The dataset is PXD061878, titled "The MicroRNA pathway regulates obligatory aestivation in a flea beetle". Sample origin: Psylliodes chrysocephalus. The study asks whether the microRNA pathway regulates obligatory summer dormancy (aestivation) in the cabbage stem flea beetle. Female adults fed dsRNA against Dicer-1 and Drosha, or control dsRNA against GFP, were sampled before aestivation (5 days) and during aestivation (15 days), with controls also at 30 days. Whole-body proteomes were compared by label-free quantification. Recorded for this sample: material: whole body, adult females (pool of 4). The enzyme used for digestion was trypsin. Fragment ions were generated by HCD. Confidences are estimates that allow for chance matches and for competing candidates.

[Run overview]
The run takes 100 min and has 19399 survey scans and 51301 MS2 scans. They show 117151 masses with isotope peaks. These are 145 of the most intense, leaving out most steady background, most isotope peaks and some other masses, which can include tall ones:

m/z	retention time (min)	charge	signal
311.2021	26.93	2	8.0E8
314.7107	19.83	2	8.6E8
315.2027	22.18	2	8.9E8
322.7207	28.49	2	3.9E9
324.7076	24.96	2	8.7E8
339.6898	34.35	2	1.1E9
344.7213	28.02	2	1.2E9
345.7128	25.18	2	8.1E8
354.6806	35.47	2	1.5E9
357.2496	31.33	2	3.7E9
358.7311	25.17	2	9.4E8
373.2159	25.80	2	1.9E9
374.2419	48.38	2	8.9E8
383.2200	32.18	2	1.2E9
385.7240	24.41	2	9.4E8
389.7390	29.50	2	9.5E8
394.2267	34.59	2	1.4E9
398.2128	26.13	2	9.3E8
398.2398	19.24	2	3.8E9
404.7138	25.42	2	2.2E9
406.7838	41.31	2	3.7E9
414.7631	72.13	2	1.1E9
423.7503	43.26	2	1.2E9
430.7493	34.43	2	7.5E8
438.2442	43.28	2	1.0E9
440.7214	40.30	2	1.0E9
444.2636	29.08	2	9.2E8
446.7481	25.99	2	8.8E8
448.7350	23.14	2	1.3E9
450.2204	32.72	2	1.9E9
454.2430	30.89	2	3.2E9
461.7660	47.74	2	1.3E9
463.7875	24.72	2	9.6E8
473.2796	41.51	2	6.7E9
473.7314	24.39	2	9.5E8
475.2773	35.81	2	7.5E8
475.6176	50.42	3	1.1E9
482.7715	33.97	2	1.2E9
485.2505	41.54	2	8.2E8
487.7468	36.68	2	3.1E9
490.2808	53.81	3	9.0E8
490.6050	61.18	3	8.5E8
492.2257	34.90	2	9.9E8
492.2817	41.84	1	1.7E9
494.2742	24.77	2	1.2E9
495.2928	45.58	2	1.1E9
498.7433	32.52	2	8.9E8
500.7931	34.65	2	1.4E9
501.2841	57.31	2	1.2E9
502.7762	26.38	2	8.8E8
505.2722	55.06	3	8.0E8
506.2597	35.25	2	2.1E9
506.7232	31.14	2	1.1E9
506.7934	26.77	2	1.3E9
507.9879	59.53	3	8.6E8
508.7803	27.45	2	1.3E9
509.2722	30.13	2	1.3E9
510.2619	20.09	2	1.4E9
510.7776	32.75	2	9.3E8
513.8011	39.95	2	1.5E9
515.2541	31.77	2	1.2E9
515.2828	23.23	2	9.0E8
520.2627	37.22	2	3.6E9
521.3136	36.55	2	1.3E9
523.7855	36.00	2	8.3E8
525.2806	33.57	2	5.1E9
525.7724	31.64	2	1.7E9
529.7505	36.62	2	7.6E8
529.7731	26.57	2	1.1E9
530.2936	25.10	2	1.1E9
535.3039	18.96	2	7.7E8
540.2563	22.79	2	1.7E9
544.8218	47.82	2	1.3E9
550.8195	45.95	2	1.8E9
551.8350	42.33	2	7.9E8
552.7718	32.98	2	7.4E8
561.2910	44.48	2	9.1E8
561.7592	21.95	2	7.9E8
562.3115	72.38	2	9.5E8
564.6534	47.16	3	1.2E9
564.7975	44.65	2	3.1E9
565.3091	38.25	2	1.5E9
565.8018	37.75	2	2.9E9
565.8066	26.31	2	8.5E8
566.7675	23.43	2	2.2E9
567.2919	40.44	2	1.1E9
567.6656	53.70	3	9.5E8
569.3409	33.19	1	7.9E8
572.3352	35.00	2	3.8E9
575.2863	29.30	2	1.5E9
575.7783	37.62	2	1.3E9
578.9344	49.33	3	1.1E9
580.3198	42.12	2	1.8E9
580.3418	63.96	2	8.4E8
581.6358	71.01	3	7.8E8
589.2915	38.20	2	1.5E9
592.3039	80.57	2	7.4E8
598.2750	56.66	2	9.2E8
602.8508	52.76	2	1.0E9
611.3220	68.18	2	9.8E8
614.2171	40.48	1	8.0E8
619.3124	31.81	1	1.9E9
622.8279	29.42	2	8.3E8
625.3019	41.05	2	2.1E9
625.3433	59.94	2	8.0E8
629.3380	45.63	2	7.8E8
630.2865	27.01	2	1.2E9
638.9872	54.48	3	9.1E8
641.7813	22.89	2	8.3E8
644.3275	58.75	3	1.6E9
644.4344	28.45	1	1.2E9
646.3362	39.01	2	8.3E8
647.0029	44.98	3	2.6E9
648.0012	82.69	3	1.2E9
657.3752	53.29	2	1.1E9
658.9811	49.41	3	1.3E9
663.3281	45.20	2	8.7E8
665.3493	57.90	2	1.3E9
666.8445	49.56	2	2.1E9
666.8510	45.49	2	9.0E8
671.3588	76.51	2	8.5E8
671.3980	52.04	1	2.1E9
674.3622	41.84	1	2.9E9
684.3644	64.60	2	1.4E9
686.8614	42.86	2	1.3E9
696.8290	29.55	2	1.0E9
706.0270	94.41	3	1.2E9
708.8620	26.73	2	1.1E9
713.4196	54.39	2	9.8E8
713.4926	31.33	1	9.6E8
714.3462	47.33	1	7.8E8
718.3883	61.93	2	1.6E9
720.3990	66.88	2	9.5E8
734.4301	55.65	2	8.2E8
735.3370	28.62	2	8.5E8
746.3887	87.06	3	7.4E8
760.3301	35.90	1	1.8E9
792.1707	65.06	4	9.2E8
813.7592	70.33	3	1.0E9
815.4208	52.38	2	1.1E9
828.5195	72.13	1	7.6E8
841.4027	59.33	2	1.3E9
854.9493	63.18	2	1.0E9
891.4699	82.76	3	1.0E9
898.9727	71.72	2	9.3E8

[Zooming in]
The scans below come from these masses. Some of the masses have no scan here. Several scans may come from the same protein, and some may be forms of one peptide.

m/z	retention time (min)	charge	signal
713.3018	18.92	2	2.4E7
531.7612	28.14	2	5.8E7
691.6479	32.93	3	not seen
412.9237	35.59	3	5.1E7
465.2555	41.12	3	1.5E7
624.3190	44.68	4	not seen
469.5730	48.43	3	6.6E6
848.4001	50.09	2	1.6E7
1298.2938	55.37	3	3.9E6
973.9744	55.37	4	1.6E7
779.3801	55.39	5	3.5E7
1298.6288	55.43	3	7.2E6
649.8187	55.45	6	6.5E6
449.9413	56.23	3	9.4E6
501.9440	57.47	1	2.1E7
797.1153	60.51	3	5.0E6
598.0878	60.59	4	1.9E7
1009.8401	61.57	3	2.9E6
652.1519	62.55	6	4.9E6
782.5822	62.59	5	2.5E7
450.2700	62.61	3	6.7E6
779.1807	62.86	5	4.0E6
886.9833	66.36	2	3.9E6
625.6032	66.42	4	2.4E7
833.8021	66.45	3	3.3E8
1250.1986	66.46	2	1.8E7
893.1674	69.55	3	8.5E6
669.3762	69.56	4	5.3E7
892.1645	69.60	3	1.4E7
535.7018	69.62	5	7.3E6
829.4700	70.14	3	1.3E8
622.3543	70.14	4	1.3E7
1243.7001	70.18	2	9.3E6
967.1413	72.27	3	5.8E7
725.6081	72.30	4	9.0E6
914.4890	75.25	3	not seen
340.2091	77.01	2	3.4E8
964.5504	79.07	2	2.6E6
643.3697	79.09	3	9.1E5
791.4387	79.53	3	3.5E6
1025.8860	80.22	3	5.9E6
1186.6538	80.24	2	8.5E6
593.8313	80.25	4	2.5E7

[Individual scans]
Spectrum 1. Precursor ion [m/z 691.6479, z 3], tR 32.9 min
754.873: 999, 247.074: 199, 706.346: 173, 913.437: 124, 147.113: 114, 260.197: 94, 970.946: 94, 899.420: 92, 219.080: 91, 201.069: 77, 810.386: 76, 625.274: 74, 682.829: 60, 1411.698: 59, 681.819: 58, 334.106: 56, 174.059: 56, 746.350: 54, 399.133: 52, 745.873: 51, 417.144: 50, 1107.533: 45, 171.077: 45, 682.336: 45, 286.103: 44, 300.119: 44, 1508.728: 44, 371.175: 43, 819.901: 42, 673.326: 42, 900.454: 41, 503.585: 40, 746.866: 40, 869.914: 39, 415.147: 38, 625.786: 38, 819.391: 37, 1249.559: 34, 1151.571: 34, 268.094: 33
Matched peaks: 147.113 is y1 +K, 260.197 is y2 +I, 1151.571 is y9, 1411.698 is y11 +PY, 706.346 is y11++, 1508.728 is y12 +P, 754.873 is y12++, 819.391 is y13++ +E, 869.914 is y14++ +T, 913.437 is y15++ +S, 970.946 is y16++ +D, 247.074 is b2 +MD, 334.106 is b3 +S, 745.873 is y12-H2O++, 746.350 is y12-NH3++, 810.386 is y13-H2O++, 417.144 is b4-H2O, 219.080 is a2, 819.901 is y13++ isotope
Top candidate: MDSTEPPYSENRFEEIK selected as M+1, probability 99%
Source protein: Elongation factor 1-alpha (PSYICH_LOCUS4170, A0A9P0CKU5)

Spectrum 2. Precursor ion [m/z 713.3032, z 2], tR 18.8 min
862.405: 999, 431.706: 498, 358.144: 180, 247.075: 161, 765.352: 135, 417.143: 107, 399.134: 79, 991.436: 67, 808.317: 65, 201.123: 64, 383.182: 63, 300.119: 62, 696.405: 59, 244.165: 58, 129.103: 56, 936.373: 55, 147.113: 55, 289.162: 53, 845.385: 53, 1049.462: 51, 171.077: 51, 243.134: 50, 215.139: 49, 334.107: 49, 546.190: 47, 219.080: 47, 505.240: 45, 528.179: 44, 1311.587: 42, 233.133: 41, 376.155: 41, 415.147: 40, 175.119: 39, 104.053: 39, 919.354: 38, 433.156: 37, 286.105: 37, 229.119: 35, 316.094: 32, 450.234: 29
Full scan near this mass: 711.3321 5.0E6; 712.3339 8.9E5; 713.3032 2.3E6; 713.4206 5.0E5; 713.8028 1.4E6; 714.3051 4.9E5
Matched peaks: 175.119 is y1 +R, 289.162 is y2 +N, 505.240 is y4 +SE, 765.352 is y6 +PY, 383.182 is y6++, 862.405 is y7 +P, 431.706 is y7++, 247.075 is b2 +MD, 334.107 is b3 +S, 845.385 is y7-NH3, 316.094 is b3-H2O, 417.143 is b4-H2O, 546.190 is b5-H2O, 219.080 is a2, 433.156 is int DSTE, 104.053 is Imm-M
Top candidate: MDSTEPPYSENR, probability 99%
Source protein: Elongation factor 1-alpha (PSYICH_LOCUS4170, A0A9P0CKU5)

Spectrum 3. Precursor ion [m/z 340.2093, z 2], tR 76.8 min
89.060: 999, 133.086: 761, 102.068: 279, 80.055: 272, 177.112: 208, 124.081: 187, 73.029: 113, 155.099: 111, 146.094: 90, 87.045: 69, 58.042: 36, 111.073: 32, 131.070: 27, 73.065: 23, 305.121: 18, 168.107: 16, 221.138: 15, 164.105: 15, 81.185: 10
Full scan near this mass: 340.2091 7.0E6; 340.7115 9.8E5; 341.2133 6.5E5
Matched peaks: no assignments
Top candidate: unassigned

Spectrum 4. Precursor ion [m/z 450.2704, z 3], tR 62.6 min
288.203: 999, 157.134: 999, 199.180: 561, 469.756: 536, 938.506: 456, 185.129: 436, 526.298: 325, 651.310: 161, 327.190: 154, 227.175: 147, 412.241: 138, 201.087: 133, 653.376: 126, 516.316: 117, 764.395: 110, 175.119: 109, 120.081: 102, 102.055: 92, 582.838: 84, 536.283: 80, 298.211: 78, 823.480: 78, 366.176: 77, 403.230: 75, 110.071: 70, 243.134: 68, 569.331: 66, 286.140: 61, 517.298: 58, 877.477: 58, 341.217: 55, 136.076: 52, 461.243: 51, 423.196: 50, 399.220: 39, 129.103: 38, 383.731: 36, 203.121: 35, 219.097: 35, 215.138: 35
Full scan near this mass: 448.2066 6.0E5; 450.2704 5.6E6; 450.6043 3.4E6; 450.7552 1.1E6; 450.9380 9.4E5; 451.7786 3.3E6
Matched peaks: no assignments
Top candidate: unassigned

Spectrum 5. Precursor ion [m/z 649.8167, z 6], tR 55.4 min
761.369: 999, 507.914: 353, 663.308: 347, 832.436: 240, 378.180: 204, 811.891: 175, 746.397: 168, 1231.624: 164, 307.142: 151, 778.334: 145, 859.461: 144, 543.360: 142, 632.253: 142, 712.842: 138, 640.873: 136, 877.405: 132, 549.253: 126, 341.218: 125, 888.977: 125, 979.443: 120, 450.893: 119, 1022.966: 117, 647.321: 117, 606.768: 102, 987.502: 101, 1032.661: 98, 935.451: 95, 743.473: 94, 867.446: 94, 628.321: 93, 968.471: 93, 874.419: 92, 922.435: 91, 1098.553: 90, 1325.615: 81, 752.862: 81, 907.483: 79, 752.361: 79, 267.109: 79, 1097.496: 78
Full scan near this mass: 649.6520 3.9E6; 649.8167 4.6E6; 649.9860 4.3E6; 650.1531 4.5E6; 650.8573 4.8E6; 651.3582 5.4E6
Matched peaks: 307.142 is y2 +C[Carbamidomethyl]K, 378.180 is y3 +A, 628.321 is y5 +HI, 1097.496 is y9, 549.253 is y9++, 606.768 is y10++ +D, 1325.615 is y11 +L, 663.308 is y11++, 712.842 is y12++ +V, 761.369 is y13++ +P, 507.914 is y13+++, 811.891 is y14++ +T, 979.443 is y17++ +N[Deamidated]GY, 1022.966 is y18++ +S, 935.451 is y25+++, 968.471 is y26+++ +V, 778.334 is b8, 877.405 is b9 +V, 752.361 is y13-H2O++, 752.862 is y13-NH3++, 341.218 is int QVI
Top candidate: GASDFTAQVIVLNHPGQISN[Deamidated]GYTPVLDC[Carbamidomethyl]HTAHIAC[Carbamidomethyl]K selected as M+1, probability 90%
Source protein: Elongation factor 1-alpha (PSYICH_LOCUS4170, A0A9P0CKU5)

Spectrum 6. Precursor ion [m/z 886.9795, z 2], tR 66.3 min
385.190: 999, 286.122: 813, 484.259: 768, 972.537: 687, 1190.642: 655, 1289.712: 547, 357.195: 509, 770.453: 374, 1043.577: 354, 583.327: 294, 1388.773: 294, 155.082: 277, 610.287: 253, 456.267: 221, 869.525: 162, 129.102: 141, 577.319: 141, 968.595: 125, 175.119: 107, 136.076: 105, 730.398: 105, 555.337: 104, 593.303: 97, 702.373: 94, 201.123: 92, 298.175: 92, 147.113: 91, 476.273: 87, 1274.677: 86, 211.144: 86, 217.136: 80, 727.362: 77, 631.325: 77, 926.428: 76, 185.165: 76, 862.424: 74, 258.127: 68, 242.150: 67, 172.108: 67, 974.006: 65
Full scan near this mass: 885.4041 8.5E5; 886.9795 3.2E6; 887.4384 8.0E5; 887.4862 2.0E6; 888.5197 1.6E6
Matched peaks: 147.113 is y1 +K, 476.273 is y4 +TEV, 577.319 is y5 +T, 972.537 is y9, 1043.577 is y10 +A, 1190.642 is y11 +F, 1289.712 is y12 +V, 1388.773 is y13 +V, 155.082 is b2 +PG, 286.122 is b3 +M, 385.190 is b4 +V, 484.259 is b5 +V, 583.327 is b6 +V, 730.398 is b7 +F, 129.102 is y1-H2O, 258.127 is a3, 357.195 is a4, 456.267 is a5
Top candidate: PGMVVVFAPANITTEVK, probability 90%
Source protein: Elongation factor 1-alpha (PSYICH_LOCUS4170, A0A9P0CKU5)

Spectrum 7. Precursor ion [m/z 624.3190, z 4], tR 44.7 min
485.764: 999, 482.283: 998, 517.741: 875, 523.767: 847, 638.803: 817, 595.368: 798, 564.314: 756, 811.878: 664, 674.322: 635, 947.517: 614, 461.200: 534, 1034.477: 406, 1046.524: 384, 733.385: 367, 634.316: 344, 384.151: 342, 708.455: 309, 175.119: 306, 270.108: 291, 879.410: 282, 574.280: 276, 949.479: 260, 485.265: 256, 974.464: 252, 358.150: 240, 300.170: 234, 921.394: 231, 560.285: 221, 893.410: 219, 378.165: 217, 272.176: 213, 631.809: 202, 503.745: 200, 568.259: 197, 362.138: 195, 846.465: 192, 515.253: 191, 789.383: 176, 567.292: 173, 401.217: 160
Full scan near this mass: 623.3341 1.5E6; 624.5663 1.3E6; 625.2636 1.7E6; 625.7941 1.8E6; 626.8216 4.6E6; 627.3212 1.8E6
Matched peaks: 564.314 is y5, 949.479 is y9, 1046.524 is y10 +P, 523.767 is y10++, 921.394 is b8, 461.200 is b8++, 1034.477 is b9 +L, 517.741 is b9++, 574.280 is b10++ +I, 638.803 is b11++ +E, 674.322 is b12++ +A, 515.253 is b14+++ +VP, 270.108 is int PGD, 384.151 is int PGDN
Top candidate: SVEMHHEALIEAVPGDNVGFNVK selected as M+2, probability 90%
Source protein: Elongation factor 1-alpha (PSYICH_LOCUS4170, A0A9P0CKU5)

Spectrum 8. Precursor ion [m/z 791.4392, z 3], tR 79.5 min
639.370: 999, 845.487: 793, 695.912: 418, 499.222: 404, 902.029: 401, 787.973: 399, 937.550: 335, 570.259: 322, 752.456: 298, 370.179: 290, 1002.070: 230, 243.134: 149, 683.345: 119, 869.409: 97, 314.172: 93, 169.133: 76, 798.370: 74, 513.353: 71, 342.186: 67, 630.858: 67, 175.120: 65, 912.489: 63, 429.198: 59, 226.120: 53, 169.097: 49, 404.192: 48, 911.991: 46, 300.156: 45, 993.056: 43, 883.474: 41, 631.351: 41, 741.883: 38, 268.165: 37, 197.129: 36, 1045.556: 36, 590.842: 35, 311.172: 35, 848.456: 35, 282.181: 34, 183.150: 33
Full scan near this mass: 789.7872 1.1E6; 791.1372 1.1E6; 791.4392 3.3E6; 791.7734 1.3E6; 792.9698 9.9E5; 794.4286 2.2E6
Matched peaks: 175.120 is y1 +R, 513.353 is y4 +KPL, 590.842 is y10++, 639.370 is y11++ +P, 695.912 is y12++ +L, 752.456 is y13++ +I, 787.973 is y14++ +A, 845.487 is y15++ +D, 902.029 is y16++ +L, 937.550 is y17++ +A, 1002.070 is y18++ +E, 370.179 is b3 +C[Pyro-carbamidomethyl]LI, 499.222 is b4 +E, 570.259 is b5 +A, 683.345 is b6 +L, 798.370 is b7 +D, 869.409 is b8 +A, 630.858 is y11-NH3++, 993.056 is y18-H2O++, 342.186 is a3, 243.134 is int IE, 300.156 is int ALD, 314.172 is int IEA, 429.198 is int EALD
Top candidate: C[Pyro-carbamidomethyl]LIEALDAILPPSRPTEKPLR, probability 70% or none of these, probability 30%
Source protein: Elongation factor 1-alpha (PSYICH_LOCUS4170, A0A9P0CKU5), if the peptide is right

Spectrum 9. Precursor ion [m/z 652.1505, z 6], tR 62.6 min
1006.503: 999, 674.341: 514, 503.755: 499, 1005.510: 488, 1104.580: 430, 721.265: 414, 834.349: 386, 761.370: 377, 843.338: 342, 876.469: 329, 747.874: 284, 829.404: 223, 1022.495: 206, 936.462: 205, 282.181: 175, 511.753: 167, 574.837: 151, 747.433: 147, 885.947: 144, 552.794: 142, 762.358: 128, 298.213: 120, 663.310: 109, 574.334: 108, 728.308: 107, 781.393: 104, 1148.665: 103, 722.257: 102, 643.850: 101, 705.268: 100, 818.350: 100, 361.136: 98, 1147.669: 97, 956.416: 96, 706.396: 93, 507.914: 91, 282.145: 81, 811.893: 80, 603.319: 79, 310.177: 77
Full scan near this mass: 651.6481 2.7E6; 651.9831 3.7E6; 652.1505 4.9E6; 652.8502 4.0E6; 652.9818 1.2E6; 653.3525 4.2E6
Matched peaks: 663.310 is y11++, 761.370 is y13++ +PV, 507.914 is y13+++, 811.893 is y14++ +T
Top candidate: GASDFMAQVIVLNHPGQIAN[Deamidated]GYTPVLDC[Carbamidomethyl]HTAHIAC[Carbamidomethyl]K selected as M+1, probability 25% or GASDFMAQVIVLN[Deamidated]HPGQIANGYTPVLDC[Carbamidomethyl]HTAHIAC[Carbamidomethyl]K selected as M+1, probability 5% or none of these, probability 70%
Source protein: a variant or close relative of Elongation factor 1-alpha (PSYICH_LOCUS4170, A0A9P0CKU5), if the peptide is right

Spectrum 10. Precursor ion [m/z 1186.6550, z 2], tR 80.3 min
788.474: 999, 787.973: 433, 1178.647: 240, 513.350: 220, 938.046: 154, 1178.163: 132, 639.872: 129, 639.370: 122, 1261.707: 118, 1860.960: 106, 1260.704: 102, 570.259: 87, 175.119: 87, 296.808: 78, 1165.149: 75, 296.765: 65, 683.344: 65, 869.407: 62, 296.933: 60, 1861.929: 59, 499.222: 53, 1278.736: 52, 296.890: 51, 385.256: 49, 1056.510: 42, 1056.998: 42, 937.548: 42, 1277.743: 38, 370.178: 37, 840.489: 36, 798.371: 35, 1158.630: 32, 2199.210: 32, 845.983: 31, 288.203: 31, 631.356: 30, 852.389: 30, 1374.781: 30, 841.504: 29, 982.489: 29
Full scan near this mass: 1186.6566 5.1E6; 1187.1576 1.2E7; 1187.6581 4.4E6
Matched peaks: 175.119 is y1 +R, 288.203 is y2 +L, 385.256 is y3 +P, 513.350 is y4 +K, 840.489 is y7 +PTE, 1277.743 is y11, 639.370 is y11++, 787.973 is y14++ +AIL, 937.548 is y17++ +ALD, 370.178 is b3 +C[Pyro-carbamidomethyl]LI, 499.222 is b4 +E, 570.259 is b5 +A, 683.344 is b6 +L, 798.371 is b7 +D, 869.407 is b8 +A, 982.489 is b9 +I, 1260.704 is y11-NH3, 639.872 is y11++ isotope, 1261.707 is y11-NH3 isotope, 1278.736 is y11 isotope
Top candidate: C[Pyro-carbamidomethyl]LIEALDAILPPSRPTEKPLR, probability 70% or none of these, probability 30%
Source protein: Elongation factor 1-alpha (PSYICH_LOCUS4170, A0A9P0CKU5), if the peptide is right

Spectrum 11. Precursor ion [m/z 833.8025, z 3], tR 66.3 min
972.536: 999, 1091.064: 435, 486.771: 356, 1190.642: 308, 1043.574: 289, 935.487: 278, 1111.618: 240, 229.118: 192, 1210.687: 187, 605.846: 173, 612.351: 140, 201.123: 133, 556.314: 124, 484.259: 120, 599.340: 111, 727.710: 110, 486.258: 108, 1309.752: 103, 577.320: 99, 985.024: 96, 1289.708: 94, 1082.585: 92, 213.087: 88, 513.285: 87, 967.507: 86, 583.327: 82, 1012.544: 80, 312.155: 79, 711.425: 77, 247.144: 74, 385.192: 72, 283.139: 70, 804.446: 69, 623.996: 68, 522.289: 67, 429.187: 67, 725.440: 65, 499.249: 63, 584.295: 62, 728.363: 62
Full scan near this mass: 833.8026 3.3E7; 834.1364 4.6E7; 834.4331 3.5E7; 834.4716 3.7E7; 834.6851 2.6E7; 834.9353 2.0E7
Relative to scan 6, this peptide measures about 726.44 Da heavier. Recurring here: scan 6's y5, y9, y10, y11 and y12. Shifted by that mass: that scan's b3 to 1012.544 (b10 here), b4 to 1111.618 (b11 here), b5 to 1210.687 (b12 here), b6 to 1309.752 (b13 here).
Matched peaks: 577.320 is y5, 804.446 is y7 +NI, 972.536 is y9 +PA, 486.771 is y9++, 1043.574 is y10 +A, 522.289 is y10++, 1190.642 is y11 +F, 1289.708 is y12 +V, 229.118 is b2 +VE, 486.258 is b5 +TGV, 599.340 is b6 +L, 1012.544 is b10, 1111.618 is b11 +V, 556.314 is b11++, 1210.687 is b12 +V, 605.846 is b12++, 1309.752 is b13 +V, 513.285 is y10-H2O++, 312.155 is b3-H2O, 201.123 is a2, 247.144 is int VF, 283.139 is int PAN, 385.192 is int PGMV, 484.259 is int PGMVV, 583.327 is int PGMVVV
Top candidate: VETGVLKPGMVVVFAPANITTEVK, probability 90%
Source protein: Elongation factor 1-alpha (PSYICH_LOCUS4170, A0A9P0CKU5)

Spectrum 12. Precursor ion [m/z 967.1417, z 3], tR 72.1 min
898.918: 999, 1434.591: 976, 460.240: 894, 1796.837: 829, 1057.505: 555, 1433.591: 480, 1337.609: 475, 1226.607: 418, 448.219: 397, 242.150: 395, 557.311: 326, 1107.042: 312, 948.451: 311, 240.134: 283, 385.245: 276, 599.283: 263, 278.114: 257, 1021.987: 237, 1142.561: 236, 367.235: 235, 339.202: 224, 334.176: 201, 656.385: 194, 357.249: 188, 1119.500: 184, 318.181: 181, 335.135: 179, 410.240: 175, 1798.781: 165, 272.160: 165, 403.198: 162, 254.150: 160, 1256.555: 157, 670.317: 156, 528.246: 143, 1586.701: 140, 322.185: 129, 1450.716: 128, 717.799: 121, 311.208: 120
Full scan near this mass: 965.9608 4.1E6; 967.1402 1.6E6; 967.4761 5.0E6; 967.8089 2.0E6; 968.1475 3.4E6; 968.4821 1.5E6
Matched peaks: 460.240 is y4, 1119.500 is y10, 1256.555 is y11 +H, 1586.701 is y14 +SGW, 1796.837 is y16 +PI, 898.918 is y16++, 948.451 is y17++ +V, 1021.987 is y18++ +F, 1057.505 is y19++ +A, 1107.042 is y20++ +V, 1142.561 is y21++ +A, 1226.607 is y23++ +PA, 334.176 is b3 +IGY, 448.219 is b4 +N, 528.246 is b5-NH3, 599.283 is b6-NH3, 670.317 is b7-NH3, 240.134 is int PAA, 242.150 is int AAV, 278.114 is int YN, 318.181 is int VAF, 335.135 is int GYN, 339.202 is int PAAV, 410.240 is int PAAVA, 557.311 is int PAAVAF
Top candidate: IGYNPAAVAFVPISGWHGDNMLEPSEK, probability 90%
Source protein: Elongation factor 1-alpha (PSYICH_LOCUS4170, A0A9P0CKU5)

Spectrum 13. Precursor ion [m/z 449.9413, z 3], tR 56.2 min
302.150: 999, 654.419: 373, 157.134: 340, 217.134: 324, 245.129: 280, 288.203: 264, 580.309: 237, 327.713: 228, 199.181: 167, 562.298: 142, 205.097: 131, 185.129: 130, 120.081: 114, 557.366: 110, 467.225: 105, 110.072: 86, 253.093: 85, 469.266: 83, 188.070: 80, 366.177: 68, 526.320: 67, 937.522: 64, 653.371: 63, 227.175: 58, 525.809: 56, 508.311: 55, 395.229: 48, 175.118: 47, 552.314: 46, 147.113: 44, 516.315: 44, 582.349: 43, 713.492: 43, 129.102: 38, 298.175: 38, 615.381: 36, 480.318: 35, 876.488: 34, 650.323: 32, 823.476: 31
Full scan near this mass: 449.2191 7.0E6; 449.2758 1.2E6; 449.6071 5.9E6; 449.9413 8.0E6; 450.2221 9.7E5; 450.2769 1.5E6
Matched peaks: 147.113 is y1 +K, 557.366 is y5, 654.419 is y6 +P, 327.713 is y6++, 253.093 is b2 +HD, 366.177 is b3 +L, 467.225 is b4 +T, 580.309 is b5 +L, 129.102 is y1-H2O, 562.298 is b5-H2O, 552.314 is a5, 298.175 is int PSL, 395.229 is int IPPS, 508.311 is int PPSLL, 110.072 is Imm-H
Top candidate: HDLTLIPPSLLK selected as M+1, probability 90%
Source protein: Epoxide hydrolase (PSYICH_LOCUS5560, A0A9P0GB51)

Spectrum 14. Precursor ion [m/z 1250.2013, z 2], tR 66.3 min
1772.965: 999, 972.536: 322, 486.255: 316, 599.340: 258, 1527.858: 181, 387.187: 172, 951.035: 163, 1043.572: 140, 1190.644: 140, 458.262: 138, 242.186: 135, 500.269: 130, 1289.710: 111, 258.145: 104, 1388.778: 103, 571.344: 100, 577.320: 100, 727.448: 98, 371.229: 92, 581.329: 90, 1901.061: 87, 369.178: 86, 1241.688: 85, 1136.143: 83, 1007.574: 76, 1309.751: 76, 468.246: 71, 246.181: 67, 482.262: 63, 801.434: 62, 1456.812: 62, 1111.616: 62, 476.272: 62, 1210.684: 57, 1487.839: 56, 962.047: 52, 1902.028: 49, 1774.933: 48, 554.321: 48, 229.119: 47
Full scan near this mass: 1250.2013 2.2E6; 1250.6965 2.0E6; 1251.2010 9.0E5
Same neutral mass as scan 11, at another charge and at about the same time. The peaks in common include scan 11's b11, b12, b13, y5, y9, y10, y11 and y12.
Matched peaks: 246.181 is y2 +VK, 476.272 is y4 +TE, 577.320 is y5 +T, 972.536 is y9, 1043.572 is y10 +A, 1190.644 is y11 +F, 1289.710 is y12 +V, 1388.778 is y13 +V, 1487.839 is y14 +V, 1772.965 is y17 +PGM, 1901.061 is y18 +K, 951.035 is y18++, 1007.574 is y19++ +L, 1136.143 is y22++ +TGV, 229.119 is b2 +VE, 387.187 is b4 +TG, 486.255 is b5 +V, 599.340 is b6 +L, 1111.616 is b11, 1210.684 is b12 +V, 1309.751 is b13 +V, 1456.812 is b14 +F, 1527.858 is b15 +A, 962.047 is b19++, 458.262 is y4-H2O, 801.434 is y15-NH3++, 369.178 is b4-H2O, 468.246 is b5-H2O, 581.329 is b6-H2O, 571.344 is a6, 1241.688 is precursor-NH3++, 242.186 is int LK, 258.145 is int TGV, 371.229 is int TGVL
Top candidate: VETGVLKPGMVVVFAPANITTEVK, probability 99%
Source protein: Elongation factor 1-alpha (PSYICH_LOCUS4170, A0A9P0CKU5)

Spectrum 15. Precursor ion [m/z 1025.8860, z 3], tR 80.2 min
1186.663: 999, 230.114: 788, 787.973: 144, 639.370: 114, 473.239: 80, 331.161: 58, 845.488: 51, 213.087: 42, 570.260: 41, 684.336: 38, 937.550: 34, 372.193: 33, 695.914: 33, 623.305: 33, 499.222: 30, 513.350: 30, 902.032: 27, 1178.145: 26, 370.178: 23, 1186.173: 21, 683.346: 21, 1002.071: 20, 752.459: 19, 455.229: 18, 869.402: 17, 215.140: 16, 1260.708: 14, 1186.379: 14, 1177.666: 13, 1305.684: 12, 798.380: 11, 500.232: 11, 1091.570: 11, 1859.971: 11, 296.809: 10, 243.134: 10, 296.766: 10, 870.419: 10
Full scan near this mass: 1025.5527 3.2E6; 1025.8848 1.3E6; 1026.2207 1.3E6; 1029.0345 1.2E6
Matched peaks: 513.350 is y4, 639.370 is y11++, 695.914 is y12++ +L, 752.459 is y13++ +I, 787.973 is y14++ +A, 845.488 is y15++ +D, 902.032 is y16++ +L, 937.550 is y17++ +A, 1002.071 is y18++ +E, 1260.708 is y11-NH3, 1186.173 is y21-H2O++, 1186.663 is y21-NH3++, 215.140 is int IE-CO, 243.134 is int IE
Top candidate: EGKADGKC[Carbamidomethyl]LIEALDAILPPSRPTEKPLR selected as M+1, probability 90%
Source protein: Elongation factor 1-alpha (PSYICH_LOCUS4170, A0A9P0CKU5)

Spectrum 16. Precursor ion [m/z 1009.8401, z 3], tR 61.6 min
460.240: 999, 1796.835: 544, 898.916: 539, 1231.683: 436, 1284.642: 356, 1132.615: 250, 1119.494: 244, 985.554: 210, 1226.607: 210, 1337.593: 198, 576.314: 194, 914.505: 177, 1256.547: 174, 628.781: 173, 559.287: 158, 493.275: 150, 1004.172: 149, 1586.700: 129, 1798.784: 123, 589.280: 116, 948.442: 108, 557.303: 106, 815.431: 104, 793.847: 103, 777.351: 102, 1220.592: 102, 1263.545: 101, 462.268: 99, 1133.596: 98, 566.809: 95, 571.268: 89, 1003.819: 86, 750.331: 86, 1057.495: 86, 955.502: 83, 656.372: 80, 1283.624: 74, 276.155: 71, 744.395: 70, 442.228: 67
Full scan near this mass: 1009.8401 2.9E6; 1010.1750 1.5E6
Against scan 12, this peptide measures about 128.10 Da heavier. Shared peaks include scan 12's y10, y11, y14, y16, y16++, y17++, y19++ and y23++. Shifted by that mass: scan 12's b3 to 462.268 (b4 here), b4 to 576.314 (b5 here).
Matched peaks: 276.155 is y2 +EK, 460.240 is y4 +PS, 589.280 is y5 +E, 1119.494 is y10, 1256.547 is y11 +H, 628.781 is y11++, 750.331 is y13++ +GW, 1586.700 is y14 +S, 793.847 is y14++, 1796.835 is y16 +PI, 898.916 is y16++, 948.442 is y17++ +V, 1057.495 is y19++ +AF, 1226.607 is y23++, 1283.624 is y24++ +N, 462.268 is b4, 576.314 is b5 +N, 744.395 is b7 +PA, 815.431 is b8 +A, 914.505 is b9 +V, 985.554 is b10 +A, 493.275 is b10++, 1132.615 is b11 +F, 566.809 is b11++, 1231.683 is b12 +V, 1284.642 is b24++, 442.228 is y4-H2O, 571.268 is y5-H2O, 559.287 is b5-NH3, 1003.819 is precursor-H2O+++, 1004.172 is precursor-NH3+++, 557.303 is int PAAVAF
Top candidate: KIGYNPAAVAFVPISGWHGDNMLEPSEK, probability 99%
Source protein: Elongation factor 1-alpha (PSYICH_LOCUS4170, A0A9P0CKU5)

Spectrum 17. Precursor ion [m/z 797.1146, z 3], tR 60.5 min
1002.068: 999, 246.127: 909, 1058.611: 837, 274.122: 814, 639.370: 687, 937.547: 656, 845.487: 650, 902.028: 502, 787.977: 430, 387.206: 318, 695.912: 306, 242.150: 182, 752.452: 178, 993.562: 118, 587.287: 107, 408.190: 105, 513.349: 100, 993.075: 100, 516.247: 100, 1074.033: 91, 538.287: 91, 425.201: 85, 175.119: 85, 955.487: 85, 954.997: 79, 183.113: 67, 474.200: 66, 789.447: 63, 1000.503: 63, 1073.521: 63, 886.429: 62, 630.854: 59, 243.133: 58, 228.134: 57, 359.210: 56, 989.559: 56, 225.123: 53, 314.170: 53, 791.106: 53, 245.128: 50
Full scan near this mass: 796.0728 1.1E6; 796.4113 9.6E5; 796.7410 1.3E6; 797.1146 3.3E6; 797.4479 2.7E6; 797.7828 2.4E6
Matched peaks: 175.119 is y1 +R, 513.349 is y4 +KPL, 639.370 is y11++, 695.912 is y12++ +L, 752.452 is y13++ +I, 787.977 is y14++ +A, 845.487 is y15++ +D, 902.028 is y16++ +L, 937.547 is y17++ +A, 1002.068 is y18++ +E, 1058.611 is y19++ +I, 274.122 is b2 +C[Carbamidomethyl]L, 387.206 is b3 +I, 516.247 is b4 +E, 587.287 is b5 +A, 886.429 is b8 +LDA, 630.854 is y11-NH3++, 993.562 is y18-NH3++, 246.127 is a2, 359.210 is a3, 791.106 is precursor-H2O+++, 225.123 is int IE-H2O, 243.133 is int IE, 314.170 is int IEA
Top candidate: C[Carbamidomethyl]LIEALDAILPPSRPTEKPLR, probability 99%
Source protein: Elongation factor 1-alpha (PSYICH_LOCUS4170, A0A9P0CKU5)

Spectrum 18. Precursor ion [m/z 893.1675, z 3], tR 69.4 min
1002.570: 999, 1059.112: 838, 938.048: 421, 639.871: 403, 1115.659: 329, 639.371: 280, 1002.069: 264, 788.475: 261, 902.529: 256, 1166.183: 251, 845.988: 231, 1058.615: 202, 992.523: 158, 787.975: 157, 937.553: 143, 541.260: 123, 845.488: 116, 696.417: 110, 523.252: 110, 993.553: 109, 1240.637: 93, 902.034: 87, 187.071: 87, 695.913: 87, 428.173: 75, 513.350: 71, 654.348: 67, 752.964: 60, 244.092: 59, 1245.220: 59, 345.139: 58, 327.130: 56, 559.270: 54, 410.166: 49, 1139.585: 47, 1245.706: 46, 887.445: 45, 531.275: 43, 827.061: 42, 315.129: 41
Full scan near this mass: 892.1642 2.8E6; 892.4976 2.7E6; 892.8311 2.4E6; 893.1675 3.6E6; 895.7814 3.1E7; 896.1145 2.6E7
Matched peaks: 513.350 is y4, 639.371 is y11++, 695.913 is y12++ +L, 787.975 is y14++ +AI, 845.488 is y15++ +D, 902.034 is y16++ +L, 937.553 is y17++ +A, 1002.069 is y18++ +E, 1058.615 is y19++ +I, 187.071 is b2 +GE, 244.092 is b3 +G, 345.139 is b4 +T, 559.270 is b6 +TL, 993.553 is y18-NH3++, 327.130 is b4-H2O, 428.173 is b5-H2O, 541.260 is b6-H2O, 654.348 is b7-H2O, 531.275 is a6, 639.871 is y11++ isotope, 696.417 is y12++ isotope, 788.475 is y14++ isotope, 845.988 is y15++ isotope, 902.529 is y16++ isotope, 938.048 is y17++ isotope, 1002.570 is y18++ isotope, 1059.112 is y19++ isotope
Top candidate: GEGTTLIEALDAILPPSRPTEKPLR selected as M+3, probability 99%
Source protein: a variant or close relative of Elongation factor 1-alpha (PSYICH_LOCUS4170, A0A9P0CKU5)

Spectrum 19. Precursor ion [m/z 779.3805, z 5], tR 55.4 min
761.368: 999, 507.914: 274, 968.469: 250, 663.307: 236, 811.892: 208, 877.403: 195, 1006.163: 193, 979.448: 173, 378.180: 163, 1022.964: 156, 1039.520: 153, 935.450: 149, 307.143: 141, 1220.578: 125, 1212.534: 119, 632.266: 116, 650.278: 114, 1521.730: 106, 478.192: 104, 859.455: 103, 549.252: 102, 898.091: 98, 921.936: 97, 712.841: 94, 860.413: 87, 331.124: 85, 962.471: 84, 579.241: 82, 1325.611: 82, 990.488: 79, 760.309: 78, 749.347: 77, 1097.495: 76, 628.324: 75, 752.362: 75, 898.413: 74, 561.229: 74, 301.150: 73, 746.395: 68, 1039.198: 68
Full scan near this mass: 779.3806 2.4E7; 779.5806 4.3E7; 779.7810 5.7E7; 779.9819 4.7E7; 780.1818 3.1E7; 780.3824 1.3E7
Matched peaks: 307.143 is y2 +C[Carbamidomethyl]K, 378.180 is y3 +A, 628.324 is y5 +HI, 1097.495 is y9, 549.252 is y9++, 1212.534 is y10 +D, 1325.611 is y11 +L, 663.307 is y11++, 712.841 is y12++ +V, 1521.730 is y13 +P, 761.368 is y13++, 507.914 is y13+++, 811.892 is y14++ +T, 921.936 is y16++ +GY, 979.448 is y17++ +N[Deamidated], 1022.964 is y18++ +S, 1220.578 is y22++, 935.450 is y25+++ +LNH, 968.469 is y26+++ +V, 1006.163 is y27+++ +I, 331.124 is b4, 478.192 is b5 +F, 579.241 is b6 +T, 650.278 is b7 +A, 877.403 is b9 +QV, 990.488 is b10 +I, 752.362 is y13-H2O++, 561.229 is b6-H2O, 632.266 is b7-H2O, 301.150 is int TAQ
Top candidate: GASDFTAQVIVLNHPGQISN[Deamidated]GYTPVLDC[Carbamidomethyl]HTAHIAC[Carbamidomethyl]K, probability 98%
Source protein: Elongation factor 1-alpha (PSYICH_LOCUS4170, A0A9P0CKU5)

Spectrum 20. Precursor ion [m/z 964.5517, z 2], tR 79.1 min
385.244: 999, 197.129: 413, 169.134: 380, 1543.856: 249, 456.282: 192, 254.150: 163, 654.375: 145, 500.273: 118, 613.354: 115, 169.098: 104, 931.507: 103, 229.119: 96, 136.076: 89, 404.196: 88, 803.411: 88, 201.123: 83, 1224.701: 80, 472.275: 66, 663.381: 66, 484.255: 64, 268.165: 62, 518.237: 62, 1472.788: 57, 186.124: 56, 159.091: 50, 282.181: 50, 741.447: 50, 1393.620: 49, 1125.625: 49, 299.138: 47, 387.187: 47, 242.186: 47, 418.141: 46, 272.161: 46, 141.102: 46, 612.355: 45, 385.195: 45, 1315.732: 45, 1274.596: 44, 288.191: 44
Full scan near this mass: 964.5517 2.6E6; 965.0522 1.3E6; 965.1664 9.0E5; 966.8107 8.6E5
Matched peaks: 288.191 is y3 +VGL, 385.244 is y4 +P, 456.282 is y5 +A, 1315.732 is y13, 229.119 is b2 +VE, 387.187 is b4 +TG, 500.273 is b5 +I, 613.354 is b6 +L, 741.447 is b7 +K, 1125.625 is b11, 1224.701 is b12 +V, 663.381 is b13++ +T, 1543.856 is b15 +FA, 654.375 is b13-H2O++, 201.123 is a2, 472.275 is a5, 141.102 is int AP-CO, 169.098 is int AP, 169.134 is int PV-CO, 197.129 is int PV, 242.186 is int LK, 254.150 is int PVG, 268.165 is int APV, 272.161 is int TGI, 484.255 is int PGMVV
Top candidate: VETGILKPGMVVTFAPVGL, probability 99%
Source protein: a variant or close relative of Elongation factor 1-alpha (PSYICH_LOCUS4170, A0A9P0CKU5)

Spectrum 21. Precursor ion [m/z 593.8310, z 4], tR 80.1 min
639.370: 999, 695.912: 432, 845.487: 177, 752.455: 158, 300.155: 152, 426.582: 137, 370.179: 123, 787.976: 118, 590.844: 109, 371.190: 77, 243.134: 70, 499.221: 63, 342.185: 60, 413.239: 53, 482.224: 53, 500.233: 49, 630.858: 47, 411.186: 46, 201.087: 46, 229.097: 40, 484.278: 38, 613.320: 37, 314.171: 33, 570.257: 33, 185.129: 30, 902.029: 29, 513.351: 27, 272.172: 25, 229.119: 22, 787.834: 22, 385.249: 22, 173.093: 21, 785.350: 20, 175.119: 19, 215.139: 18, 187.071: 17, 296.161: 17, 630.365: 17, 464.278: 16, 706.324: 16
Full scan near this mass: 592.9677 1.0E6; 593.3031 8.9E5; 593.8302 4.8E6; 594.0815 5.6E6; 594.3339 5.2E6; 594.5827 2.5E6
Against scan 17, the neutral mass is about 17.03 Da lighter. Shared peaks include scan 17's y1, y4, y11++, y12++, y13++, y14++, y15++ and y16++. Shifted by that mass: that scan's b3 to 370.179, b4 to 499.221, b5 to 570.257.
Matched peaks: 175.119 is y1 +R, 513.351 is y4 +KPL, 590.844 is y10++, 639.370 is y11++ +P, 426.582 is y11+++, 695.912 is y12++ +L, 464.278 is y12+++, 752.455 is y13++ +I, 787.976 is y14++ +A, 845.487 is y15++ +D, 902.029 is y16++ +L, 370.179 is b3 +C[Pyro-carbamidomethyl]LI, 499.221 is b4 +E, 570.257 is b5 +A, 630.365 is y11-H2O++, 630.858 is y11-NH3++, 342.185 is a3, 173.093 is int EA-CO, 185.129 is int AL, 187.071 is int DA, 201.087 is int EA, 215.139 is int IE-CO, 229.119 is int LD, 243.134 is int IE, 296.161 is int IEA-H2O, 300.155 is int ALD, 314.171 is int IEA, 371.190 is int ALDA, 413.239 is int LDAI
Top candidate: C[Pyro-carbamidomethyl]LIEALDAILPPSRPTEKPLR, probability 70% or none of these, probability 30%
Source protein: Elongation factor 1-alpha (PSYICH_LOCUS4170, A0A9P0CKU5), if the peptide is right

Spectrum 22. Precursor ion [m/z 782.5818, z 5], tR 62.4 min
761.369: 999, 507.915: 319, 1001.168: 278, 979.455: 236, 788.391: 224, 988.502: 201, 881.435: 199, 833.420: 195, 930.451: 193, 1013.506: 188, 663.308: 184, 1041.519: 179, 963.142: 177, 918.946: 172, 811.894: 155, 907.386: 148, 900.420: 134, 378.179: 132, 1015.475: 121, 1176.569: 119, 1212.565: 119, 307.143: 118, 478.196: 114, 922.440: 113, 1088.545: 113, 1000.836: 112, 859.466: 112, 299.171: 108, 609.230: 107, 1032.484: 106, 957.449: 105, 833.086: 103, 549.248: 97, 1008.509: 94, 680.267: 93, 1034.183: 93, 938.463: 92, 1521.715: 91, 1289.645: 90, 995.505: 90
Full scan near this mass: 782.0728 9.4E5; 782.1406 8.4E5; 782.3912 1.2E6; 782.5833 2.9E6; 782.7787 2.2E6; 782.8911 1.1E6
Matched peaks: 307.143 is y2 +C[Carbamidomethyl]K, 378.179 is y3 +A, 549.248 is y9++, 663.308 is y11++ +LD, 1521.715 is y13 +PV, 761.369 is y13++, 507.915 is y13+++, 811.894 is y14++ +T, 979.455 is y17++ +N[Deamidated]GY, 1212.565 is y22++, 963.142 is y26+++, 1000.836 is y27+++ +I, 478.196 is b5, 609.230 is b6 +M, 680.267 is b7 +A, 907.386 is b9 +QV, 299.171 is int AQV, 1001.168 is y27+++ isotope
Top candidate: GASDFMAQVIVLNHPGQIAN[Deamidated]GYTPVLDC[Carbamidomethyl]HTAHIAC[Carbamidomethyl]K selected as M+2, probability 85% or none of these, probability 15%
Source protein: a variant or close relative of Elongation factor 1-alpha (PSYICH_LOCUS4170, A0A9P0CKU5)

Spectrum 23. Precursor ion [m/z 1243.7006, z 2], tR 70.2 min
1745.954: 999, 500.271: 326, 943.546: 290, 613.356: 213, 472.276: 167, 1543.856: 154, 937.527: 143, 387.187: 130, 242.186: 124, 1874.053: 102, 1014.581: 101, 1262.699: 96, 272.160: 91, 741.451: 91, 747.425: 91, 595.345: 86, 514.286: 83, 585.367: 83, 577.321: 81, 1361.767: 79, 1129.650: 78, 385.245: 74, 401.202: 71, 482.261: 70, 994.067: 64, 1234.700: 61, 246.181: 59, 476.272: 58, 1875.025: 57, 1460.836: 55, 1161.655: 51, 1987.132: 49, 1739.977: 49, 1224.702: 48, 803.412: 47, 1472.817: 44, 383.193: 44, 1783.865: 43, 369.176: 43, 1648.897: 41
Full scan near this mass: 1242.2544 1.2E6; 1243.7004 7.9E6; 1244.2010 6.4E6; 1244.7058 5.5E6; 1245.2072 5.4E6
Against scan 20, this peptide measures about 558.30 Da heavier. Recurring here: that scan's b4, b5, b6, b7, b12 and b15. Shifted by that mass: scan 20's y4 to 943.546 (y9 here), y5 to 1014.581 (y10 here), y13 to 1874.053 (y18 here).
Matched peaks: 246.181 is y2 +VK, 476.272 is y4 +TE, 577.321 is y5 +T, 747.425 is y7 +GL, 943.546 is y9 +PV, 1014.581 is y10 +A, 1161.655 is y11 +F, 1262.699 is y12 +T, 1361.767 is y13 +V, 1460.836 is y14 +V, 1648.897 is y16 +GM, 1745.954 is y17 +P, 1874.053 is y18 +K, 937.527 is y18++, 1987.132 is y19 +L, 994.067 is y19++, 1129.650 is y22++ +TGI, 387.187 is b4, 500.271 is b5 +I, 613.356 is b6 +L, 741.451 is b7 +K, 1224.702 is b12, 1472.817 is b14 +TF, 1543.856 is b15 +A, 1739.977 is b17 +PV, 369.176 is b4-H2O, 482.261 is b5-H2O, 595.345 is b6-H2O, 472.276 is a5, 1234.700 is precursor-H2O++, 242.186 is int LK, 272.160 is int TGI, 385.245 is int TGIL, 401.202 is int ETGI
Top candidate: VETGILKPGMVVTFAPVGLTTEVK, probability 99%
Source protein: a variant or close relative of Elongation factor 1-alpha (PSYICH_LOCUS4170, A0A9P0CKU5)

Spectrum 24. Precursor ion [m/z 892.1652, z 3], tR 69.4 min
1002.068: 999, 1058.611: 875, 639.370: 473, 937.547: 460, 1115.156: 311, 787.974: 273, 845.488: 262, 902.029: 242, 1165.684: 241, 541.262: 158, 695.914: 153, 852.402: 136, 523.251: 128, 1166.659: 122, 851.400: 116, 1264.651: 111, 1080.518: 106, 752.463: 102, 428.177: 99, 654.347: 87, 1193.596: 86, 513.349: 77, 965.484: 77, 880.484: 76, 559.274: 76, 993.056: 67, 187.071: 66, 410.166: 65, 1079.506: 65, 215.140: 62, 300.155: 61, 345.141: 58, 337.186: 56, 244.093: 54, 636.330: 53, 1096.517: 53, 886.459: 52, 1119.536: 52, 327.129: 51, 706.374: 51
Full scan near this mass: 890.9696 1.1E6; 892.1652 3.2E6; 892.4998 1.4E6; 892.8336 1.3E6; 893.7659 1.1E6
Matched peaks: 513.349 is y4, 639.370 is y11++, 695.914 is y12++ +L, 787.974 is y14++ +AI, 845.488 is y15++ +D, 902.029 is y16++ +L, 937.547 is y17++ +A, 1002.068 is y18++ +E, 1058.611 is y19++ +I, 1115.156 is y20++ +L, 1165.684 is y21++ +T, 187.071 is b2 +GE, 244.093 is b3 +G, 345.141 is b4 +T, 559.274 is b6 +TL, 993.056 is y18-H2O++, 327.129 is b4-H2O, 428.177 is b5-H2O, 541.262 is b6-H2O, 654.347 is b7-H2O, 215.140 is int TL, 300.155 is int ALD
Top candidate: GEGTTLIEALDAILPPSRPTEKPLR, probability 99%
Source protein: a variant or close relative of Elongation factor 1-alpha (PSYICH_LOCUS4170, A0A9P0CKU5)

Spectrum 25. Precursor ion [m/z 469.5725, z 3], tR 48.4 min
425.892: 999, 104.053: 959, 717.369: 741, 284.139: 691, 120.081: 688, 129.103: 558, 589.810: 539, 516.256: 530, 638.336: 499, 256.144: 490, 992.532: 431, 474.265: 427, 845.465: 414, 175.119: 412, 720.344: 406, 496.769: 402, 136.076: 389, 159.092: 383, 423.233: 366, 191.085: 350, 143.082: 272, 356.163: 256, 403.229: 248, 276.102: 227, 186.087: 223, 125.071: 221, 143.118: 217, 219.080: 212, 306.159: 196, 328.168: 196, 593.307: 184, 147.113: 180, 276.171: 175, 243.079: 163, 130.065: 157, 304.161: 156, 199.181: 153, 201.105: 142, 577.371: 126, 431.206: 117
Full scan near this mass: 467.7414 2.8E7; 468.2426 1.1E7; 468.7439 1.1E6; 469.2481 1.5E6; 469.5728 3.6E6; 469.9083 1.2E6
Matched peaks: 175.119 is y1 +R, 304.161 is y2 +E, 403.229 is y3 +V, 474.265 is y4 +A, 717.369 is y6 +GW, 845.465 is y7 +K, 423.233 is y7++, 992.532 is y8 +F, 496.769 is y8++, 589.810 is y9++ +W, 638.336 is y10++ +P, 425.892 is y10+++, 201.105 is a2, 256.144 is int PW-CO, 276.171 is int FK, 284.139 is int PW, 431.206 is int PWF, 104.053 is Imm-M, 120.081 is Imm-F, 159.092 is Imm-W
Top candidate: MPWFKGWAVER, probability 99%
Source protein: Elongation factor 1-alpha (PSYICH_LOCUS4170, A0A9P0CKU5)

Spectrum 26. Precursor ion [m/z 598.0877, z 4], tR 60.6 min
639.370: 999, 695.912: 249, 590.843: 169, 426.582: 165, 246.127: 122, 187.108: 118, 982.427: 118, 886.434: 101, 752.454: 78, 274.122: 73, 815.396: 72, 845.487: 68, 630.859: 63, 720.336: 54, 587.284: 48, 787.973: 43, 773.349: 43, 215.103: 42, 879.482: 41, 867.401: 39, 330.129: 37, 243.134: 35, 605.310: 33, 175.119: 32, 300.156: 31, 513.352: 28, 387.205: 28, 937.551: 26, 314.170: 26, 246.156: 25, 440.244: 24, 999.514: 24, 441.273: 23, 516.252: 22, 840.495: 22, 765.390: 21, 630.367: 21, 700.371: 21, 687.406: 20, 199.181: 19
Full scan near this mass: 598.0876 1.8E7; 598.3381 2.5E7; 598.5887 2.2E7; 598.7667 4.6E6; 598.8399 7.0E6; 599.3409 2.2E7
Same neutral mass as scan 17, at another charge and at about the same time. Shared peaks include that scan's y1, y4, y11++, y12++, y13++, y14++, y15++ and y17++.
Matched peaks: 175.119 is y1 +R, 513.352 is y4 +KPL, 840.495 is y7 +PTE, 590.843 is y10++ +PSR, 639.370 is y11++ +P, 426.582 is y11+++, 695.912 is y12++ +L, 752.454 is y13++ +I, 787.973 is y14++ +A, 845.487 is y15++ +D, 937.551 is y17++ +AL, 274.122 is b2 +C[Carbamidomethyl]L, 387.205 is b3 +I, 516.252 is b4 +E, 587.284 is b5 +A, 700.371 is b6 +L, 815.396 is b7 +D, 886.434 is b8 +A, 999.514 is b9 +I, 630.367 is y11-H2O++, 630.859 is y11-NH3++, 246.127 is a2, 243.134 is int IE, 300.156 is int ALD, 314.170 is int IEA
Top candidate: C[Carbamidomethyl]LIEALDAILPPSRPTEKPLR, probability 99%
Source protein: Elongation factor 1-alpha (PSYICH_LOCUS4170, A0A9P0CKU5)

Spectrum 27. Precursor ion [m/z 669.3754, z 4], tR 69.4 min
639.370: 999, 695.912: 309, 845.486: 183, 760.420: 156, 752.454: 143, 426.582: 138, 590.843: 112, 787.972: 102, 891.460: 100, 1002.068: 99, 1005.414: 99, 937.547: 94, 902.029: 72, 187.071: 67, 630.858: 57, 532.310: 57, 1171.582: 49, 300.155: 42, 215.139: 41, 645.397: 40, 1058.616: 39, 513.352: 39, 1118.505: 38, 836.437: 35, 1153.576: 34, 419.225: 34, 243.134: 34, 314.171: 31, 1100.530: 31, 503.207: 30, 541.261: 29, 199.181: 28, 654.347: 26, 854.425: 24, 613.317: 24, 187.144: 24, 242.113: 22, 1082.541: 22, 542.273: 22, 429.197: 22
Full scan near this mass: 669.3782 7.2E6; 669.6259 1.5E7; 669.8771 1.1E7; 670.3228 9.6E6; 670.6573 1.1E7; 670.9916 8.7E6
Same neutral mass as scan 24, at another charge and at about the same time. The peaks in common include that scan's y11++, y12++, y14++, y15++, y16++, y17++, y18++ and y19++.
Matched peaks: 513.352 is y4, 590.843 is y10++, 639.370 is y11++ +P, 426.582 is y11+++, 695.912 is y12++ +L, 752.454 is y13++ +I, 787.972 is y14++ +A, 845.486 is y15++ +D, 902.029 is y16++ +L, 937.547 is y17++ +A, 1002.068 is y18++ +E, 1058.616 is y19++ +I, 187.071 is b2 +GE, 1171.582 is b12, 630.858 is y11-NH3++, 541.261 is b6-H2O, 654.347 is b7-H2O, 854.425 is b9-H2O, 1082.541 is b11-H2O, 1153.576 is b12-H2O, 187.144 is int TL-CO, 215.139 is int TL, 243.134 is int IE, 300.155 is int ALD, 314.171 is int IEA, 429.197 is int EALD
Top candidate: GEGTTLIEALDAILPPSRPTEKPLR, probability 99%
Source protein: a variant or close relative of Elongation factor 1-alpha (PSYICH_LOCUS4170, A0A9P0CKU5)

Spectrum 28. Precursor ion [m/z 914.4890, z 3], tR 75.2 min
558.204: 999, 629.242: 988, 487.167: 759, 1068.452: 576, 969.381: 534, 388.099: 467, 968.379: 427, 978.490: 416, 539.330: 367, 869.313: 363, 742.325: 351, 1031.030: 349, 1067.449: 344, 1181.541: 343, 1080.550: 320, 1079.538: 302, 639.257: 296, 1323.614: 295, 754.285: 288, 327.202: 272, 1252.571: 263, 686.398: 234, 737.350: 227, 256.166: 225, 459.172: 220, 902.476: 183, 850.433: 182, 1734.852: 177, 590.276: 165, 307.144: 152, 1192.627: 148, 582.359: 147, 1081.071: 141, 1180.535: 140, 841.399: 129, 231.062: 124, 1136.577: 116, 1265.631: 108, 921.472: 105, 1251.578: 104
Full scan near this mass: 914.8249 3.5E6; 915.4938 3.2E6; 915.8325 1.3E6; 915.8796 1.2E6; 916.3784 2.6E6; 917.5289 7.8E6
Matched peaks: 539.330 is y5, 686.398 is y6 +F, 902.476 is y8 +SE, 1136.577 is y10 +SF, 1265.631 is y11 +E, 1734.852 is y15, 1031.030 is y18++ +PTK, 1080.550 is y19++ +V, 256.166 is b3 +AAI, 582.359 is b6 +VNL
Top candidate: AAIVNLVPTKPLC[Carbamidomethyl]VESFSEFPPLGR, probability 90%
Source protein: Elongation factor 1-alpha (PSYICH_LOCUS4170, A0A9P0CKU5)

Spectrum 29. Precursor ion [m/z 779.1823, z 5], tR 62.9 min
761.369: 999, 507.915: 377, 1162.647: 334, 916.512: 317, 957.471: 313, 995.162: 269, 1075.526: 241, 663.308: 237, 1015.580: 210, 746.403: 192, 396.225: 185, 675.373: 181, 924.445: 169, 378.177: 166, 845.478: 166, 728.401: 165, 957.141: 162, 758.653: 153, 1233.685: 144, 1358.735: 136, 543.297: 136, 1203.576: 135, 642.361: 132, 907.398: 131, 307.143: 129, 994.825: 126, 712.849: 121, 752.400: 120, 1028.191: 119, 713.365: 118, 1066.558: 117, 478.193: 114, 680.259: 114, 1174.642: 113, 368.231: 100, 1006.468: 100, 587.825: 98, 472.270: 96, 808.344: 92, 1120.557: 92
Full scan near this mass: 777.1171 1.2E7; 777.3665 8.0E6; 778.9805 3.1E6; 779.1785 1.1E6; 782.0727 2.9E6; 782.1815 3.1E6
Relative to scan 19, this peptide measures about 0.99 Da lighter. Shared peaks include scan 19's b5, y2, y3, y11++, y12++, y13++ and y13+++.
Matched peaks: 307.143 is y2 +C[Carbamidomethyl]K, 378.177 is y3 +A, 663.308 is y11++, 712.849 is y12++ +V, 761.369 is y13++ +P, 507.915 is y13+++, 478.193 is b5
Top candidate: GASDFTAQVIVLNHPGQISNGYTPVLDC[Carbamidomethyl]HTAHIAC[Carbamidomethyl]K, probability 60% or none of these, probability 40%
Source protein: Elongation factor 1-alpha (PSYICH_LOCUS4170, A0A9P0CKU5), if the peptide is right
Further peaks fit a co-eluting peptide: GGPLAFVAVAGEGTALK/2 at m/z 779.44, with 396.225 is b5, 642.361 is b7, 746.403 is y8, 845.478 is y9, 916.512 is y10, 1015.580 is y11, 1162.647 is y12, 1233.685 is y13

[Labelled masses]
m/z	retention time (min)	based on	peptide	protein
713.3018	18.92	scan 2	MDSTEPPYSENR	Elongation factor 1-alpha (A0A9P0CKU5)
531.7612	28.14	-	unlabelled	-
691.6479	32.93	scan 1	MDSTEPPYSENRFEEIK selected as M+1	Elongation factor 1-alpha (A0A9P0CKU5)
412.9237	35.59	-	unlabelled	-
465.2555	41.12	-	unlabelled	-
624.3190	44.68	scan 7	SVEMHHEALIEAVPGDNVGFNVK selected as M+2	Elongation factor 1-alpha (A0A9P0CKU5)
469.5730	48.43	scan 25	MPWFKGWAVER	Elongation factor 1-alpha (A0A9P0CKU5)
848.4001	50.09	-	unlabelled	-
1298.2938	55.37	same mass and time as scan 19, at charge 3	GASDFTAQVIVLNHPGQISN[Deamidated]GYTPVLDC[Carbamidomethyl]HTAHIAC[Carbamidomethyl]K	Elongation factor 1-alpha (A0A9P0CKU5)
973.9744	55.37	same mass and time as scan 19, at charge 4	GASDFTAQVIVLNHPGQISN[Deamidated]GYTPVLDC[Carbamidomethyl]HTAHIAC[Carbamidomethyl]K	Elongation factor 1-alpha (A0A9P0CKU5)
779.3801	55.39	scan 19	GASDFTAQVIVLNHPGQISN[Deamidated]GYTPVLDC[Carbamidomethyl]HTAHIAC[Carbamidomethyl]K	Elongation factor 1-alpha (A0A9P0CKU5)
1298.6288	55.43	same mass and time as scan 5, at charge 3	GASDFTAQVIVLNHPGQISN[Deamidated]GYTPVLDC[Carbamidomethyl]HTAHIAC[Carbamidomethyl]K selected as M+1	Elongation factor 1-alpha (A0A9P0CKU5)
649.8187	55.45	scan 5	GASDFTAQVIVLNHPGQISN[Deamidated]GYTPVLDC[Carbamidomethyl]HTAHIAC[Carbamidomethyl]K selected as M+1	Elongation factor 1-alpha (A0A9P0CKU5)
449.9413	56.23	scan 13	HDLTLIPPSLLK selected as M+1	Epoxide hydrolase (A0A9P0GB51)
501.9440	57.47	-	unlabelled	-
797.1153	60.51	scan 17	C[Carbamidomethyl]LIEALDAILPPSRPTEKPLR	Elongation factor 1-alpha (A0A9P0CKU5)
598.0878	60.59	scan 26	C[Carbamidomethyl]LIEALDAILPPSRPTEKPLR	Elongation factor 1-alpha (A0A9P0CKU5)
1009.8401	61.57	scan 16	KIGYNPAAVAFVPISGWHGDNMLEPSEK	Elongation factor 1-alpha (A0A9P0CKU5)
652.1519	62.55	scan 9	GASDFMAQVIVLNHPGQIAN[Deamidated]GYTPVLDC[Carbamidomethyl]HTAHIAC[Carbamidomethyl]K selected as M+1 (only a guess)	a variant or close relative of Elongation factor 1-alpha (A0A9P0CKU5), if the peptide is right
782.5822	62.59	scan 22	GASDFMAQVIVLNHPGQIAN[Deamidated]GYTPVLDC[Carbamidomethyl]HTAHIAC[Carbamidomethyl]K selected as M+2	a variant or close relative of Elongation factor 1-alpha (A0A9P0CKU5)
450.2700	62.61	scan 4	unlabelled	-
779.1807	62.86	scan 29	GASDFTAQVIVLNHPGQISNGYTPVLDC[Carbamidomethyl]HTAHIAC[Carbamidomethyl]K (uncertain)	Elongation factor 1-alpha (A0A9P0CKU5), if the peptide is right
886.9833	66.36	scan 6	PGMVVVFAPANITTEVK	Elongation factor 1-alpha (A0A9P0CKU5)
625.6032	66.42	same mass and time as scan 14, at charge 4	VETGVLKPGMVVVFAPANITTEVK	Elongation factor 1-alpha (A0A9P0CKU5)
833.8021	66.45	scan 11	VETGVLKPGMVVVFAPANITTEVK	Elongation factor 1-alpha (A0A9P0CKU5)
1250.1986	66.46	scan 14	VETGVLKPGMVVVFAPANITTEVK	Elongation factor 1-alpha (A0A9P0CKU5)
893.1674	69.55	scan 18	GEGTTLIEALDAILPPSRPTEKPLR selected as M+3	a variant or close relative of Elongation factor 1-alpha (A0A9P0CKU5)
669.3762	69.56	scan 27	GEGTTLIEALDAILPPSRPTEKPLR	a variant or close relative of Elongation factor 1-alpha (A0A9P0CKU5)
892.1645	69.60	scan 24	GEGTTLIEALDAILPPSRPTEKPLR	a variant or close relative of Elongation factor 1-alpha (A0A9P0CKU5)
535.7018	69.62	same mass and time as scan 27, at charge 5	GEGTTLIEALDAILPPSRPTEKPLR	a variant or close relative of Elongation factor 1-alpha (A0A9P0CKU5)
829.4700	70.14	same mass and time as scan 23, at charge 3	VETGILKPGMVVTFAPVGLTTEVK	a variant or close relative of Elongation factor 1-alpha (A0A9P0CKU5)
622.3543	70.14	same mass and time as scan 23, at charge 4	VETGILKPGMVVTFAPVGLTTEVK	a variant or close relative of Elongation factor 1-alpha (A0A9P0CKU5)
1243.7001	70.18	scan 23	VETGILKPGMVVTFAPVGLTTEVK	a variant or close relative of Elongation factor 1-alpha (A0A9P0CKU5)
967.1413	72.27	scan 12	IGYNPAAVAFVPISGWHGDNMLEPSEK	Elongation factor 1-alpha (A0A9P0CKU5)
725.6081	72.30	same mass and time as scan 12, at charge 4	IGYNPAAVAFVPISGWHGDNMLEPSEK	Elongation factor 1-alpha (A0A9P0CKU5)
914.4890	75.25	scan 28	AAIVNLVPTKPLC[Carbamidomethyl]VESFSEFPPLGR	Elongation factor 1-alpha (A0A9P0CKU5)
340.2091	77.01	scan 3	probably a PEG-type polymer or detergent, in a series 44.026 Da apart in neutral mass	-
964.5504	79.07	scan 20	VETGILKPGMVVTFAPVGL	a variant or close relative of Elongation factor 1-alpha (A0A9P0CKU5)
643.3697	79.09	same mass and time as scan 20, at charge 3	VETGILKPGMVVTFAPVGL	a variant or close relative of Elongation factor 1-alpha (A0A9P0CKU5)
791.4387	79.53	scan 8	C[Pyro-carbamidomethyl]LIEALDAILPPSRPTEKPLR (uncertain)	Elongation factor 1-alpha (A0A9P0CKU5), if the peptide is right
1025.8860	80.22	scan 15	EGKADGKC[Carbamidomethyl]LIEALDAILPPSRPTEKPLR selected as M+1	Elongation factor 1-alpha (A0A9P0CKU5)
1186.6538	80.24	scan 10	C[Pyro-carbamidomethyl]LIEALDAILPPSRPTEKPLR (uncertain)	Elongation factor 1-alpha (A0A9P0CKU5), if the peptide is right
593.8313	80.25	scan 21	C[Pyro-carbamidomethyl]LIEALDAILPPSRPTEKPLR (uncertain)	Elongation factor 1-alpha (A0A9P0CKU5), if the peptide is right

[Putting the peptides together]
- Scans 1, 2, 5, 6, 7, 11, 12, 14, 15, 16, 17, 18, 19, 20, 22, 23, 24, 25, 26, 27 and 28: 16 peptides of Elongation factor 1-alpha (PSYICH_LOCUS4170, A0A9P0CKU5) or of its close relatives. Scans 8, 9, 10, 21 and 29 may belong here too.